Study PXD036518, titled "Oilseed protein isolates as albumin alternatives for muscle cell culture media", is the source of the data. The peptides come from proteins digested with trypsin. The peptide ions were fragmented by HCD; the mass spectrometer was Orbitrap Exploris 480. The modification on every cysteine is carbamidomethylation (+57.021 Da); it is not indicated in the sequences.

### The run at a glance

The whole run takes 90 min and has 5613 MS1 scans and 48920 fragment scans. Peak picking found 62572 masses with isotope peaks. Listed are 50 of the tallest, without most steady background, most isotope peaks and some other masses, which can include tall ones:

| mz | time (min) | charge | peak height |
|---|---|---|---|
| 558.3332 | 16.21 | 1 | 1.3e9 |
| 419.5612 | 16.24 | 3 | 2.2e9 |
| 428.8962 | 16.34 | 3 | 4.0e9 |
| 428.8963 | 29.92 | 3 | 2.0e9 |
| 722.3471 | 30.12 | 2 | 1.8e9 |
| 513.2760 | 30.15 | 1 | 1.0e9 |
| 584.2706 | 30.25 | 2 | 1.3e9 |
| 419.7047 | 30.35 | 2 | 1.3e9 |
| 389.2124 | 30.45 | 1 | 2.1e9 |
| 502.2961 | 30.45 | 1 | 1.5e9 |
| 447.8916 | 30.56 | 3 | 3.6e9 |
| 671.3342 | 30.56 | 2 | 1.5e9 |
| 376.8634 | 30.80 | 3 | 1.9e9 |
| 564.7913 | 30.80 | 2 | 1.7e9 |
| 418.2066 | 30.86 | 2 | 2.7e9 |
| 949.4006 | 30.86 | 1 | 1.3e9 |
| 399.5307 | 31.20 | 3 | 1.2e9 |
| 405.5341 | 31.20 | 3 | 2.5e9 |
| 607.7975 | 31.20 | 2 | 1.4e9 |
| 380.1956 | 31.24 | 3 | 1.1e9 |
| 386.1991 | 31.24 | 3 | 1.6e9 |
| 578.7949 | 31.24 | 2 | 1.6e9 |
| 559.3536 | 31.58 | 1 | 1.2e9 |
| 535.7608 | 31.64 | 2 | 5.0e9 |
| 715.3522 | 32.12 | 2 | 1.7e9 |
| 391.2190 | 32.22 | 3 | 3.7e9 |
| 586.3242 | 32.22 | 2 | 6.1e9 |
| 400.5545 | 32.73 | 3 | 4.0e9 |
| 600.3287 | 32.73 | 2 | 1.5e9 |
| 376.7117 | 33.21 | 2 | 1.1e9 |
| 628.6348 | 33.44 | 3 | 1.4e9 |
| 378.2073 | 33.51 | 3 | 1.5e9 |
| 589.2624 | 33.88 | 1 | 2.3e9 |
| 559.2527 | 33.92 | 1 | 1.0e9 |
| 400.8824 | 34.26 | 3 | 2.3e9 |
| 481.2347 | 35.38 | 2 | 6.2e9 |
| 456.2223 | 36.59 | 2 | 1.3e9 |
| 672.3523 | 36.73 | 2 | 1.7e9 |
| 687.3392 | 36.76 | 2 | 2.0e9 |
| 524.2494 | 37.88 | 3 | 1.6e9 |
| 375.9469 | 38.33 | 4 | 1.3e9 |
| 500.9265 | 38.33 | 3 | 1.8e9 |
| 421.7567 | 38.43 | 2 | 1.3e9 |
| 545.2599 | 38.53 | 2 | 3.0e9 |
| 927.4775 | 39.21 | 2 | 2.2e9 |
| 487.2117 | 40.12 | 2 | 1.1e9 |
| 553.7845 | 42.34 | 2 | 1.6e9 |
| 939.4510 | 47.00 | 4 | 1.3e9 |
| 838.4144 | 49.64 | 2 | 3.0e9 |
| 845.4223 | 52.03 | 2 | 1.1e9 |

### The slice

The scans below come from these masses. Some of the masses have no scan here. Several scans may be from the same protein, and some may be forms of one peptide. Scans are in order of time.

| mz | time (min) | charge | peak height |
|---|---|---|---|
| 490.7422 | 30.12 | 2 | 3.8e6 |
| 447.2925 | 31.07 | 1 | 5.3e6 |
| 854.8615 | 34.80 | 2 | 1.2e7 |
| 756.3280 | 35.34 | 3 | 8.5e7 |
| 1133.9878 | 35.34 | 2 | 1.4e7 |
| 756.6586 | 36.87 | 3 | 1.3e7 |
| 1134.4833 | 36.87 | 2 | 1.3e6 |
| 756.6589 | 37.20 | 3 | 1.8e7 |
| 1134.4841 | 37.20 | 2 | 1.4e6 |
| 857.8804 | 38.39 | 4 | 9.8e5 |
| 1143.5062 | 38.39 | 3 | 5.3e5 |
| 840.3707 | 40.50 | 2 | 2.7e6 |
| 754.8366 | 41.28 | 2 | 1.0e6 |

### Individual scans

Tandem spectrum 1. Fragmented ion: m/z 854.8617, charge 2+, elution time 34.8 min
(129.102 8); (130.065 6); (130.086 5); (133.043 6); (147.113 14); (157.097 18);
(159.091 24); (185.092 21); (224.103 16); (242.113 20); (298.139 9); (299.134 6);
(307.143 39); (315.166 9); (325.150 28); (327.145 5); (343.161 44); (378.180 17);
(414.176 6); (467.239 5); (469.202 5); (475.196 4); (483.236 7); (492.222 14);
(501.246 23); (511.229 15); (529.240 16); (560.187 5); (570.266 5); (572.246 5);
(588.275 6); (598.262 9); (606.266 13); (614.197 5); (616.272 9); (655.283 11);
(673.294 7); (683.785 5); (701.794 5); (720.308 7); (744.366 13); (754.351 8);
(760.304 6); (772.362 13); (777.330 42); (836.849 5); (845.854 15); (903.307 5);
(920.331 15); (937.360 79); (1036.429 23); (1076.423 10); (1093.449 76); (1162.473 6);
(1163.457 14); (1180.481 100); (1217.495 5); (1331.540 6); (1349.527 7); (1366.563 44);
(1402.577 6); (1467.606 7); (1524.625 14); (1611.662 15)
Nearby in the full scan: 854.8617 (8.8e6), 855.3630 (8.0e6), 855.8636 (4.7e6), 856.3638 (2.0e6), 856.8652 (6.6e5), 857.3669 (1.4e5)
Ranked matches: {"PSGTWSGVCGNNNACK": "99%"}
Protein: Defensin-like protein 1 (AFP1, P69240) (or a close relative)
Fragment ions:
- 129.102: y(1)-H2O+
- 130.086: y(1)-NH3+
- 133.043: imm C(cam)
- 147.113: y(1)+
- 157.097: a(2)+
- 159.091: imm W
- 185.092: b(2)+
- 224.103: b(3)-H2O+
- 242.113: b(3)+
- 307.143: y(2)+
- 315.166: a(4)+
- 325.150: b(4)-H2O+
- 343.161: b(4)+
- 378.180: y(3)+
- 414.176: NNNA internal
- 475.196: y(4)-NH3+
- 492.222: y(4)+
- 501.246: a(5)+
- 511.229: b(5)-H2O+
- 529.240: b(5)+
- 588.275: a(6)+
- 598.262: b(6)-H2O+
- 606.266: y(5)+
- 616.272: b(6)+
- 655.283: b(7)-H2O+
- 673.294: b(7)+
- 683.785: y(12)++
- 720.308: y(6)+
- 744.366: a(8)+
- 754.351: b(8)-H2O+
- 760.304: y(7)-NH3+
- 772.362: b(8)+
- 777.330: y(7)+
- 845.854: p-H2O++
- 920.331: y(8)-NH3+
- 937.360: y(8)+
- 1036.429: y(9)+
- 1076.423: y(10)-NH3+
- 1093.449: y(10)+
- 1162.473: y(11)-H2O+
- 1163.457: y(11)-NH3+
- 1180.481: y(11)+
- 1217.495: b(12)+
- 1331.540: b(13)+
- 1349.527: y(12)-NH3+
- 1366.563: y(12)+
- 1402.577: b(14)+
- 1467.606: y(13)+
- 1524.625: y(14)+
- 1611.662: y(15)+

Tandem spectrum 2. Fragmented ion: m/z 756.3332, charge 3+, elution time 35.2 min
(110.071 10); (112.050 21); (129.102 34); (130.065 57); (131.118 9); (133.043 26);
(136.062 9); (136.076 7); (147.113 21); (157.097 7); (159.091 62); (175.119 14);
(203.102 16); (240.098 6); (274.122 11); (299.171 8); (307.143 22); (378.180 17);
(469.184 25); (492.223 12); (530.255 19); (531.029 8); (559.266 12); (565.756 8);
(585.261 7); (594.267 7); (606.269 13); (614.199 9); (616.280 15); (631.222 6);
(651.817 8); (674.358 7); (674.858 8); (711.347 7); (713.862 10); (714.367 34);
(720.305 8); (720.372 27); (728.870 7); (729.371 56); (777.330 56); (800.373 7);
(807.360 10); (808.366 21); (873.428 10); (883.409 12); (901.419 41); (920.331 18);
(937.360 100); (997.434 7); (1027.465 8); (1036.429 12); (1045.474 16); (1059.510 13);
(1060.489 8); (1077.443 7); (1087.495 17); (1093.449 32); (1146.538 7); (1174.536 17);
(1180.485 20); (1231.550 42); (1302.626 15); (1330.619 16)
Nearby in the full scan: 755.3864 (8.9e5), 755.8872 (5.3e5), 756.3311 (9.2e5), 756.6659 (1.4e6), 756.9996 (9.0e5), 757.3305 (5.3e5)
Against scan 1, the neutral mass is about 558.27 Da heavier. The peaks in common include scan 1's y(4)+, y(5)+, y(6)+, y(7)+, y(8)+, y(9)+, y(10)+ and y(11)+. Moved by the same mass: scan 1's b(3)+ to 800.373 (b(7)+ here), b(4)+ to 901.419 (b(8)+ here), b(5)+ to 1087.495 (b(9)+ here), b(6)+ to 1174.536 (b(10)+ here), b(7)+ to 1231.550 (b(11)+ here).
Ranked matches: {"LCERPSGTWSGVCGNNNACK": "99%"}
Protein: Defensin-like protein 1 (AFP1, P69240) (or a close relative)
Fragment ions:
- 129.102: y(1)-H2O+
- 133.043: imm C(cam)
- 147.113: y(1)+
- 157.097: GV internal
- 159.091: imm W
- 274.122: b(2)+
- 307.143: y(2)+
- 378.180: y(3)+
- 469.184: y(8)++
- 492.223: y(4)+
- 559.266: b(4)+
- 606.269: y(5)+
- 616.280: b(11)++
- 720.305: y(6)+
- 777.330: y(7)+
- 800.373: b(7)+
- 873.428: a(8)+
- 883.409: b(8)-H2O+
- 901.419: b(8)+
- 920.331: y(8)-NH3+
- 937.360: y(8)+
- 997.434: y(18)++
- 1036.429: y(9)+
- 1077.443: y(19)++
- 1087.495: b(9)+
- 1093.449: y(10)+
- 1146.538: a(10)+
- 1174.536: b(10)+
- 1180.485: y(11)+
- 1231.550: b(11)+
- 1302.626: a(12)+
- 1330.619: b(12)+

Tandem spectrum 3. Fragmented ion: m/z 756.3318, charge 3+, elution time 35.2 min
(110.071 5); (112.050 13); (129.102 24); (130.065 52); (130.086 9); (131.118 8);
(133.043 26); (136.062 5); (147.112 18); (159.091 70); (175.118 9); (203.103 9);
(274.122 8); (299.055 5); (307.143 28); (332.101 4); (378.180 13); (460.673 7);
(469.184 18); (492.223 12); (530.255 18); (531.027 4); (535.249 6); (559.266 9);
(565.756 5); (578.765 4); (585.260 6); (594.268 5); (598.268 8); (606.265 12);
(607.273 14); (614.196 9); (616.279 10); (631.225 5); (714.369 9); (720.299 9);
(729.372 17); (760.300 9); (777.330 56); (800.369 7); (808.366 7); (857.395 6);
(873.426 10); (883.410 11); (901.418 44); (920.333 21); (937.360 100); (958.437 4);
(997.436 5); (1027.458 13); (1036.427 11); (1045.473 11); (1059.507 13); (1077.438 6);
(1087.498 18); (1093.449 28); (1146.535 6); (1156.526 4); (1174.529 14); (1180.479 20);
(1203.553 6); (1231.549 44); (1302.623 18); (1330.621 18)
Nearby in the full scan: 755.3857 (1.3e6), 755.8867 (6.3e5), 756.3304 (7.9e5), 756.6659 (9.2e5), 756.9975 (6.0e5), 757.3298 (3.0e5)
The same precursor as scan 2 and at about the same time. Shared peaks include that scan's y(7)+, y(8)+, y(8)++, y(9)+, y(10)+, y(11)+, y(18)++ and y(19)++.
Ranked matches: {"LCERPSGTWSGVCGNNNACK": "99%"}
Protein: Defensin-like protein 1 (AFP1, P69240) (or a close relative)
Fragment ions:
- 129.102: y(1)-H2O+
- 130.086: y(1)-NH3+
- 133.043: imm C(cam)
- 147.112: y(1)+
- 159.091: imm W
- 274.122: b(2)+
- 307.143: y(2)+
- 332.101: CGN internal
- 378.180: y(3)+
- 460.673: y(8)-NH3++
- 469.184: y(8)++
- 492.223: y(4)+
- 535.249: b(9)-H2O++
- 559.266: b(4)+
- 578.765: b(10)-H2O++
- 606.265: y(5)+
- 607.273: b(11)-H2O++
- 616.279: b(11)++
- 760.300: y(7)-NH3+
- 777.330: y(7)+
- 800.369: b(7)+
- 873.426: a(8)+
- 883.410: b(8)-H2O+
- 901.418: b(8)+
- 920.333: y(8)-NH3+
- 937.360: y(8)+
- 997.436: y(18)++
- 1036.427: y(9)+
- 1059.507: a(9)+
- 1077.438: y(19)++
- 1087.498: b(9)+
- 1093.449: y(10)+
- 1146.535: a(10)+
- 1156.526: b(10)-H2O+
- 1174.529: b(10)+
- 1180.479: y(11)+
- 1203.553: a(11)+
- 1231.549: b(11)+
- 1302.623: a(12)+
- 1330.621: b(12)+

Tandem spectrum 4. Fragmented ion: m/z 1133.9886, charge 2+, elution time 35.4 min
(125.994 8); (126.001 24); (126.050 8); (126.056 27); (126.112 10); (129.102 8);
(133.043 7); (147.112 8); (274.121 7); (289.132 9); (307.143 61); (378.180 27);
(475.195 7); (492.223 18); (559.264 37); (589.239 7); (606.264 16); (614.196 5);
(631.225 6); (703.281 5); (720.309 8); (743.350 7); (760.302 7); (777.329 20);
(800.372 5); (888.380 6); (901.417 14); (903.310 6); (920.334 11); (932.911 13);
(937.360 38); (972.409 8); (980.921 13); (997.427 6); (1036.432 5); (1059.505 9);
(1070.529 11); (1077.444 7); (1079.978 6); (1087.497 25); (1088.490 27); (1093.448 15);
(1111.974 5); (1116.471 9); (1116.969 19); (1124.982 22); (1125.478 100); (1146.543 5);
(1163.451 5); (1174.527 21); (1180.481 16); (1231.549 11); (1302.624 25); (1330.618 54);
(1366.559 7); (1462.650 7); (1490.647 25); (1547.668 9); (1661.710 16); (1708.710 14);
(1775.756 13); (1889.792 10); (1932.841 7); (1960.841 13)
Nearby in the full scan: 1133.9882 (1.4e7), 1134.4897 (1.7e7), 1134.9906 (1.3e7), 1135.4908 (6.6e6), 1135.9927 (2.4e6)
The same neutral mass as scan 3, in a different charge state and at about the same time. The peaks in common include that scan's y(5)+, y(7)+, y(8)+, y(9)+, y(10)+, y(11)+, y(18)++ and y(19)++.
Ranked matches: {"LCERPSGTWSGVCGNNNACK": "99%"}
Protein: Defensin-like protein 1 (AFP1, P69240) (or a close relative)
Fragment ions:
- 129.102: y(1)-H2O+
- 133.043: imm C(cam)
- 147.112: y(1)+
- 274.121: b(2)+
- 289.132: y(2)-H2O+
- 307.143: y(2)+
- 378.180: y(3)+
- 475.195: y(4)-NH3+
- 492.223: y(4)+
- 559.264: b(4)+
- 589.239: y(5)-NH3+
- 606.264: y(5)+
- 703.281: y(6)-NH3+
- 720.309: y(6)+
- 743.350: b(6)+
- 760.302: y(7)-NH3+
- 777.329: y(7)+
- 800.372: b(7)+
- 888.380: b(16)++
- 901.417: b(8)+
- 920.334: y(8)-NH3+
- 932.911: y(17)++
- 937.360: y(8)+
- 972.409: b(18)-NH3++
- 980.921: b(18)++
- 997.427: y(18)++
- 1036.432: y(9)+
- 1059.505: a(9)+
- 1077.444: y(19)++
- 1087.497: b(9)+
- 1088.490: b(9)+ 13C
- 1093.448: y(10)+
- 1124.982: p-H2O++
- 1125.478: p-NH3++
- 1163.451: y(11)-NH3+
- 1174.527: b(10)+
- 1180.481: y(11)+
- 1231.549: b(11)+
- 1302.624: a(12)+
- 1330.618: b(12)+
- 1366.559: y(12)+
- 1462.650: a(13)+
- 1490.647: b(13)+
- 1547.668: b(14)+
- 1661.710: b(15)+
- 1708.710: y(16)+
- 1775.756: b(16)+
- 1889.792: b(17)+
- 1932.841: a(18)+
- 1960.841: b(18)+

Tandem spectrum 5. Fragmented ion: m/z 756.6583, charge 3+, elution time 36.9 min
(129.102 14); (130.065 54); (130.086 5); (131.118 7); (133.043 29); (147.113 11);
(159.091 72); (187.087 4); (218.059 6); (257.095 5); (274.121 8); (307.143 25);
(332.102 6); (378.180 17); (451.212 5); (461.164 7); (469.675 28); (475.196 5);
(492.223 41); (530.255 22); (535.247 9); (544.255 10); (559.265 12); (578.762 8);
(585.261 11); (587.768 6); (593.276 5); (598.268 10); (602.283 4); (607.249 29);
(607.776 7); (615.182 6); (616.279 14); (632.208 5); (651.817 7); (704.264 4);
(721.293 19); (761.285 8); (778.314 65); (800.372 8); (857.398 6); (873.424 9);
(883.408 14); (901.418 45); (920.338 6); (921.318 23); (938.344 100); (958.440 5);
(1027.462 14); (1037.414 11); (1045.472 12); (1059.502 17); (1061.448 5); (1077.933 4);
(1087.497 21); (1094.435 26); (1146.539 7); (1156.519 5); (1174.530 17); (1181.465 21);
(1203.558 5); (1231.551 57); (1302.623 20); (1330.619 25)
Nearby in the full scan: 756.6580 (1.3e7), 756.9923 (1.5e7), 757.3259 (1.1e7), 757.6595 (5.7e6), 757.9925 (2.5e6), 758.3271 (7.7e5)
Against scan 2, the neutral mass is about 0.98 Da heavier. Shared peaks include scan 2's b(10)+, b(11)+, b(11)++, b(12)+, y(1)+, y(2)+, y(3)+ and y(4)+. Shifted by that mass, divided by the ion's charge: that scan's y(5)+ to 607.249, y(6)+ to 721.293, y(7)+ to 778.314, y(8)+ to 938.344, y(8)++ to 469.675.
Ranked matches: {"LCERPSGTWSGVCGNN[Deamidated]NACK": "95%"}
Protein: Defensin-like protein 1 (AFP1, P69240) (or a close relative)
Fragment ions:
- 129.102: y(1)-H2O+
- 130.086: y(1)-NH3+
- 133.043: imm C(cam)
- 147.113: y(1)+
- 159.091: imm W
- 218.059: CG internal
- 274.121: b(2)+
- 307.143: y(2)+
- 332.102: CGN internal
- 378.180: y(3)+
- 451.212: b(8)++
- 461.164: y(8)-NH3++
- 469.675: y(8)++
- 475.196: y(4)-NH3+
- 492.223: y(4)+
- 535.247: b(9)-H2O++
- 544.255: b(9)++
- 559.265: b(4)+
- 578.762: b(10)-H2O++
- 587.768: b(10)++
- 607.249: y(5)+
- 616.279: b(11)++
- 704.264: y(6)-NH3+
- 721.293: y(6)+
- 761.285: y(7)-NH3+
- 778.314: y(7)+
- 800.372: b(7)+
- 873.424: a(8)+
- 883.408: b(8)-H2O+
- 901.418: b(8)+
- 921.318: y(8)-NH3+
- 938.344: y(8)+
- 1037.414: y(9)+
- 1059.502: a(9)+
- 1077.933: y(19)++
- 1087.497: b(9)+
- 1094.435: y(10)+
- 1146.539: a(10)+
- 1156.519: b(10)-H2O+
- 1174.530: b(10)+
- 1181.465: y(11)+
- 1203.558: a(11)+
- 1231.551: b(11)+
- 1302.623: a(12)+
- 1330.619: b(12)+

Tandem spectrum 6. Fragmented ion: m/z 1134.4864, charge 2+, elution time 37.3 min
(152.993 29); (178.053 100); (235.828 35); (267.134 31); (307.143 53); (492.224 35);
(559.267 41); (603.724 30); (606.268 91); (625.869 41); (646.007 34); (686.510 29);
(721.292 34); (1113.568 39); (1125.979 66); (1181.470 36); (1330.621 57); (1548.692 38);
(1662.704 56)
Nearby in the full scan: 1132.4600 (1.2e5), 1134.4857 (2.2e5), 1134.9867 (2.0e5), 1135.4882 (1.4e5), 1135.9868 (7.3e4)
The same neutral mass as scan 5, in a different charge state and at about the same time. A modification may sit on another residue here, which would move the fragments between the two sites. Shared peaks include that scan's b(4)+, b(12)+, y(2)+, y(4)+, y(6)+ and y(11)+.
Ranked matches: {"LCERPSGTWSGVCGN[Deamidated]NNACK": "90%"}
Protein: Defensin-like protein 1 (AFP1, P69240) (or a close relative)
Fragment ions:
- 307.143: y(2)+
- 492.224: y(4)+
- 559.267: b(4)+
- 606.268: y(5)+
- 721.292: y(6)+
- 1125.979: p-NH3++
- 1181.470: y(11)+
- 1330.621: b(12)+
- 1662.704: b(15)+

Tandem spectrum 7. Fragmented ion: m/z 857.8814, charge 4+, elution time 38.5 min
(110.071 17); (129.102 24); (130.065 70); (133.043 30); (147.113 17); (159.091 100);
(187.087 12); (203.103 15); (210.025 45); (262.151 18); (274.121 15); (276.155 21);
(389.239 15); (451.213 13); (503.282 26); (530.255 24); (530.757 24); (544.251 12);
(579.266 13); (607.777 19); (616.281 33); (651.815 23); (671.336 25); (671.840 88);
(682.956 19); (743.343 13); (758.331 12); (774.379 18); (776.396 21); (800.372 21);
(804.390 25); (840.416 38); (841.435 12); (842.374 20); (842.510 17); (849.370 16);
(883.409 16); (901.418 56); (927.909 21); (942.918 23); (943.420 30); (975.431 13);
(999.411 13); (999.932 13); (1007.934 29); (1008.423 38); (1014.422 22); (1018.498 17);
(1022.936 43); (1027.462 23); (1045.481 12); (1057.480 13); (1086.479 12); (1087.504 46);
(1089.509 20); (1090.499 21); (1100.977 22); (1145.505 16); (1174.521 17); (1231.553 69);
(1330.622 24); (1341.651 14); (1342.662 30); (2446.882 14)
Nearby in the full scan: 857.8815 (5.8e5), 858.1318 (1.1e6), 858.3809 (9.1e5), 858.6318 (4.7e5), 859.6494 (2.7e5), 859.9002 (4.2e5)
Relative to scan 2, the neutral mass is about 1161.52 Da heavier. Recurring here: that scan's b(7)+, b(8)+, b(9)+, b(10)+, b(11)+, b(11)++, b(12)+ and y(1)+.
Ranked matches: {"LCERPSGTWSGVCGNNNACK[Hex]NQCINLEK": "85%"}
Protein: Defensin-like protein 1 (AFP1, P69240)
Fragment ions:
- 129.102: y(1)-H2O+
- 133.043: imm C(cam)
- 147.113: y(1)+
- 159.091: imm W
- 274.121: b(2)+
- 276.155: y(2)+
- 389.239: y(3)+
- 451.213: b(8)++
- 503.282: y(4)+
- 544.251: b(9)++
- 616.281: b(11)++
- 743.343: b(6)+
- 776.396: y(6)+
- 800.372: b(7)+
- 883.409: b(8)-H2O+
- 901.418: b(8)+
- 1018.498: y(8)+
- 1087.504: b(9)+
- 1174.521: b(10)+
- 1231.553: b(11)+
- 1330.622: b(12)+

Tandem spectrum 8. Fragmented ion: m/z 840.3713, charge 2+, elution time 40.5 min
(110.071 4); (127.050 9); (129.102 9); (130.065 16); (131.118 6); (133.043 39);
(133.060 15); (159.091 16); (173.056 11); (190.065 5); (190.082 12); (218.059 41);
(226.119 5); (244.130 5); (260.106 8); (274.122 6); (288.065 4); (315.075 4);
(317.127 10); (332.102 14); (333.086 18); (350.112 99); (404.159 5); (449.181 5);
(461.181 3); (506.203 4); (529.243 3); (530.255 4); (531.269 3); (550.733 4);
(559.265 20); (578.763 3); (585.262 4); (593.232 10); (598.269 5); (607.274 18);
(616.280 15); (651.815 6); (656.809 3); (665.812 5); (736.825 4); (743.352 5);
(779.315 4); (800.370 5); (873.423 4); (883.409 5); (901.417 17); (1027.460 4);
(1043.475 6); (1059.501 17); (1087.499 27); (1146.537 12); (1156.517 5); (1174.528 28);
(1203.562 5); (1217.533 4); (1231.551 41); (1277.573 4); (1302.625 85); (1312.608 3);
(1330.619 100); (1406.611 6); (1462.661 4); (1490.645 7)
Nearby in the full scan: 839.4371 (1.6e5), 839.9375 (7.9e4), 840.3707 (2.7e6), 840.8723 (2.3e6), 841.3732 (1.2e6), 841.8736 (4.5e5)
Compared with scan 4, this peptide measures about 587.23 Da lighter. The peaks in common include scan 4's b(6)+, b(7)+, b(8)+, b(9)+, b(10)+, b(11)+, b(12)+ and b(13)+. Shifted by that mass: that scan's y(10)+ to 506.203 (y(5)+ here), y(11)+ to 593.232 (y(6)+ here), y(12)+ to 779.315 (y(7)+ here).
Ranked matches: {"LCERPSGTWSGVCGN": "99%"}
Protein: Defensin-like protein 1 (AFP1, P69240) (or a close relative)
Fragment ions:
- 133.043: imm C(cam)
- 133.060: y(1)+
- 159.091: imm W
- 173.056: y(2)-NH3+
- 190.065: CG-CO internal
- 190.082: y(2)+
- 218.059: CG internal
- 226.119: SGV-H2O internal
- 244.130: SGV internal
- 260.106: VC internal
- 274.122: b(2)+
- 317.127: GVC internal
- 332.102: y(3)-H2O+
- 333.086: y(3)-NH3+
- 350.112: y(3)+
- 404.159: SGVC internal
- 449.181: y(4)+
- 506.203: y(5)+
- 529.243: PSGTW internal
- 531.269: a(4)+
- 559.265: b(4)+
- 578.763: b(10)-H2O++
- 593.232: y(6)+
- 607.274: b(11)-H2O++
- 616.280: b(11)++
- 656.809: b(12)-H2O++
- 665.812: b(12)++
- 736.825: b(13)-H2O++
- 743.352: b(6)+
- 779.315: y(7)+
- 800.370: b(7)+
- 873.423: a(8)+
- 883.409: b(8)-H2O+
- 901.417: b(8)+
- 1059.501: a(9)+
- 1087.499: b(9)+
- 1146.537: a(10)+
- 1156.517: b(10)-H2O+
- 1174.528: b(10)+
- 1203.562: a(11)+
- 1231.551: b(11)+
- 1277.573: y(12)+
- 1302.625: a(12)+
- 1312.608: b(12)-H2O+
- 1330.619: b(12)+
- 1406.611: y(13)+
- 1462.661: a(13)+
- 1490.645: b(13)+

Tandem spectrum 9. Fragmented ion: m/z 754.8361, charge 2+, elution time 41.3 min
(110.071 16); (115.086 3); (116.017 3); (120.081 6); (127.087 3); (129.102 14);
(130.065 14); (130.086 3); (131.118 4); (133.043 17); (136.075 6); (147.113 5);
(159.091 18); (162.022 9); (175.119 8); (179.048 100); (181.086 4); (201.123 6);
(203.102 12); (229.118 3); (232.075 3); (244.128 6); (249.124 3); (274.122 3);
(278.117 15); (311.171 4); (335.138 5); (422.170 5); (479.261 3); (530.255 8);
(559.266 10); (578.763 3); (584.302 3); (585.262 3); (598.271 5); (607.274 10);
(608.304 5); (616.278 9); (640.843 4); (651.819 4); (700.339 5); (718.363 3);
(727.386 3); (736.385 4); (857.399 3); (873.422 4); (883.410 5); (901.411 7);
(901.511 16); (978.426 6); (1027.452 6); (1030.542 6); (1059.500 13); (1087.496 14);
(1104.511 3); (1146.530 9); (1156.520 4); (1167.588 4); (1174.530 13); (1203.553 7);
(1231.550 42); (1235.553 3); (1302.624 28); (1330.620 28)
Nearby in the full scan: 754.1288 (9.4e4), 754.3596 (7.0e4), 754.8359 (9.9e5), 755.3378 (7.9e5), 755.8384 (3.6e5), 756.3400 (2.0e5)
Against scan 8, this peptide measures about 171.07 Da lighter. Recurring here: that scan's b(2)+, b(4)+, b(8)+, b(9)+, b(10)+, b(11)+, b(11)++ and b(12)+. Shifted by that mass: that scan's y(3)+ to 179.048 (y(1)+ here), y(4)+ to 278.117 (y(2)+ here), y(5)+ to 335.138 (y(3)+ here), y(6)+ to 422.170 (y(4)+ here), y(13)+ to 1235.553 (y(11)+ here).
Ranked matches: {"LCERPSGTWSGVC": "99%"}
Protein: Defensin-like protein 1 (AFP1, P69240) (or a close relative)
Fragment ions:
- 133.043: imm C(cam)
- 159.091: imm W
- 179.048: y(1)+
- 244.128: SGV internal
- 274.122: b(2)+
- 278.117: y(2)+
- 335.138: y(3)+
- 422.170: y(4)+
- 559.266: b(4)+
- 578.763: b(10)-H2O++
- 607.274: b(11)-H2O++
- 616.278: b(11)++
- 873.422: a(8)+
- 883.410: b(8)-H2O+
- 901.411: b(8)+
- 1059.500: a(9)+
- 1087.496: b(9)+
- 1146.530: a(10)+
- 1156.520: b(10)-H2O+
- 1174.530: b(10)+
- 1203.553: a(11)+
- 1231.550: b(11)+
- 1235.553: y(11)+
- 1302.624: a(12)+
- 1330.620: b(12)+

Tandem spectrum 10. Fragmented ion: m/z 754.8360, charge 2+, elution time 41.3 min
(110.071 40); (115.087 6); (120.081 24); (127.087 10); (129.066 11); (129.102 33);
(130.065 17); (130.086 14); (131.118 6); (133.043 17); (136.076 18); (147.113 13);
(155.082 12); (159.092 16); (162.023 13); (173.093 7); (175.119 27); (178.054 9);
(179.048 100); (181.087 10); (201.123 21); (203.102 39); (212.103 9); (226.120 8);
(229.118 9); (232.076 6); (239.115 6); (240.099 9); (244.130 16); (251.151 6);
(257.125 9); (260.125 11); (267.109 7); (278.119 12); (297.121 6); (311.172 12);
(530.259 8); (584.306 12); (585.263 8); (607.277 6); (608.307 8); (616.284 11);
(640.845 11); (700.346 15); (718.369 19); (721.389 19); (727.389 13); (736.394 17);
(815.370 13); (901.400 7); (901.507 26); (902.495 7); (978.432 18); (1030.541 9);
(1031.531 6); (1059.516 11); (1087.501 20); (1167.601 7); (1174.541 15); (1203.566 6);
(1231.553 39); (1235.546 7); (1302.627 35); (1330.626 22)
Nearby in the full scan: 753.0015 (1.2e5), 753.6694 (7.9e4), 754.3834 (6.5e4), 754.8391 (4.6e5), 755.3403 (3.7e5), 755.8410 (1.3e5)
Same precursor as scan 9 and at about the same time. The peaks in common include scan 9's b(9)+, b(10)+, b(11)+, b(11)++, b(12)+, y(1)+, y(2)+ and y(11)+.
Ranked matches: {"LCERPSGTWSGVC": "75%"}
Protein: Defensin-like protein 1 (AFP1, P69240) (or a close relative), if the peptide is right
Fragment ions:
- 133.043: imm C(cam)
- 159.092: imm W
- 179.048: y(1)+
- 226.120: SGV-H2O internal
- 244.130: SGV internal
- 278.119: y(2)+
- 607.277: b(11)-H2O++
- 616.284: b(11)++
- 1087.501: b(9)+
- 1174.541: b(10)+
- 1203.566: a(11)+
- 1231.553: b(11)+
- 1235.546: y(11)+
- 1302.627: a(12)+
- 1330.626: b(12)+

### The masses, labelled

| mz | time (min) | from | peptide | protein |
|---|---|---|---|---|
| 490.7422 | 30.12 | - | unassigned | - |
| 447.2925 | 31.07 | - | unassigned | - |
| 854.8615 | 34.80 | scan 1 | PSGTWSGVCGNNNACK | AFP1 (or a close relative) |
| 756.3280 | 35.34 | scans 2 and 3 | LCERPSGTWSGVCGNNNACK | AFP1 (or a close relative) |
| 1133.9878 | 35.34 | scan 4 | LCERPSGTWSGVCGNNNACK | AFP1 (or a close relative) |
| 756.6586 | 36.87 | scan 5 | LCERPSGTWSGVCGNN[Deamidated]NACK | AFP1 (or a close relative) |
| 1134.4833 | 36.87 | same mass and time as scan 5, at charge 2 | LCERPSGTWSGVCGNN[Deamidated]NACK | AFP1 (or a close relative) |
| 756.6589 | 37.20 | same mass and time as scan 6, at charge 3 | LCERPSGTWSGVCGN[Deamidated]NNACK | AFP1 (or a close relative) |
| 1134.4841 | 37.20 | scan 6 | LCERPSGTWSGVCGN[Deamidated]NNACK | AFP1 (or a close relative) |
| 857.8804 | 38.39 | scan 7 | LCERPSGTWSGVCGNNNACK[Hex]NQCINLEK | AFP1 |
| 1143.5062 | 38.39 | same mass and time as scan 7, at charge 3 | LCERPSGTWSGVCGNNNACK[Hex]NQCINLEK | AFP1 |
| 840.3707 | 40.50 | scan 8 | LCERPSGTWSGVCGN | AFP1 (or a close relative) |
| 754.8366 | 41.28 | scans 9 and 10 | LCERPSGTWSGVC | AFP1 (or a close relative) |

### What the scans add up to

- Scans 1, 2, 3, 4, 5, 6, 7, 8 and 9: 5 peptides of Defensin-like protein 1 (AFP1, P69240). These scans cover residues 3-30 of its 44 residues. 4 of the peptides could also come from a close relative. Scan 10 may belong here too.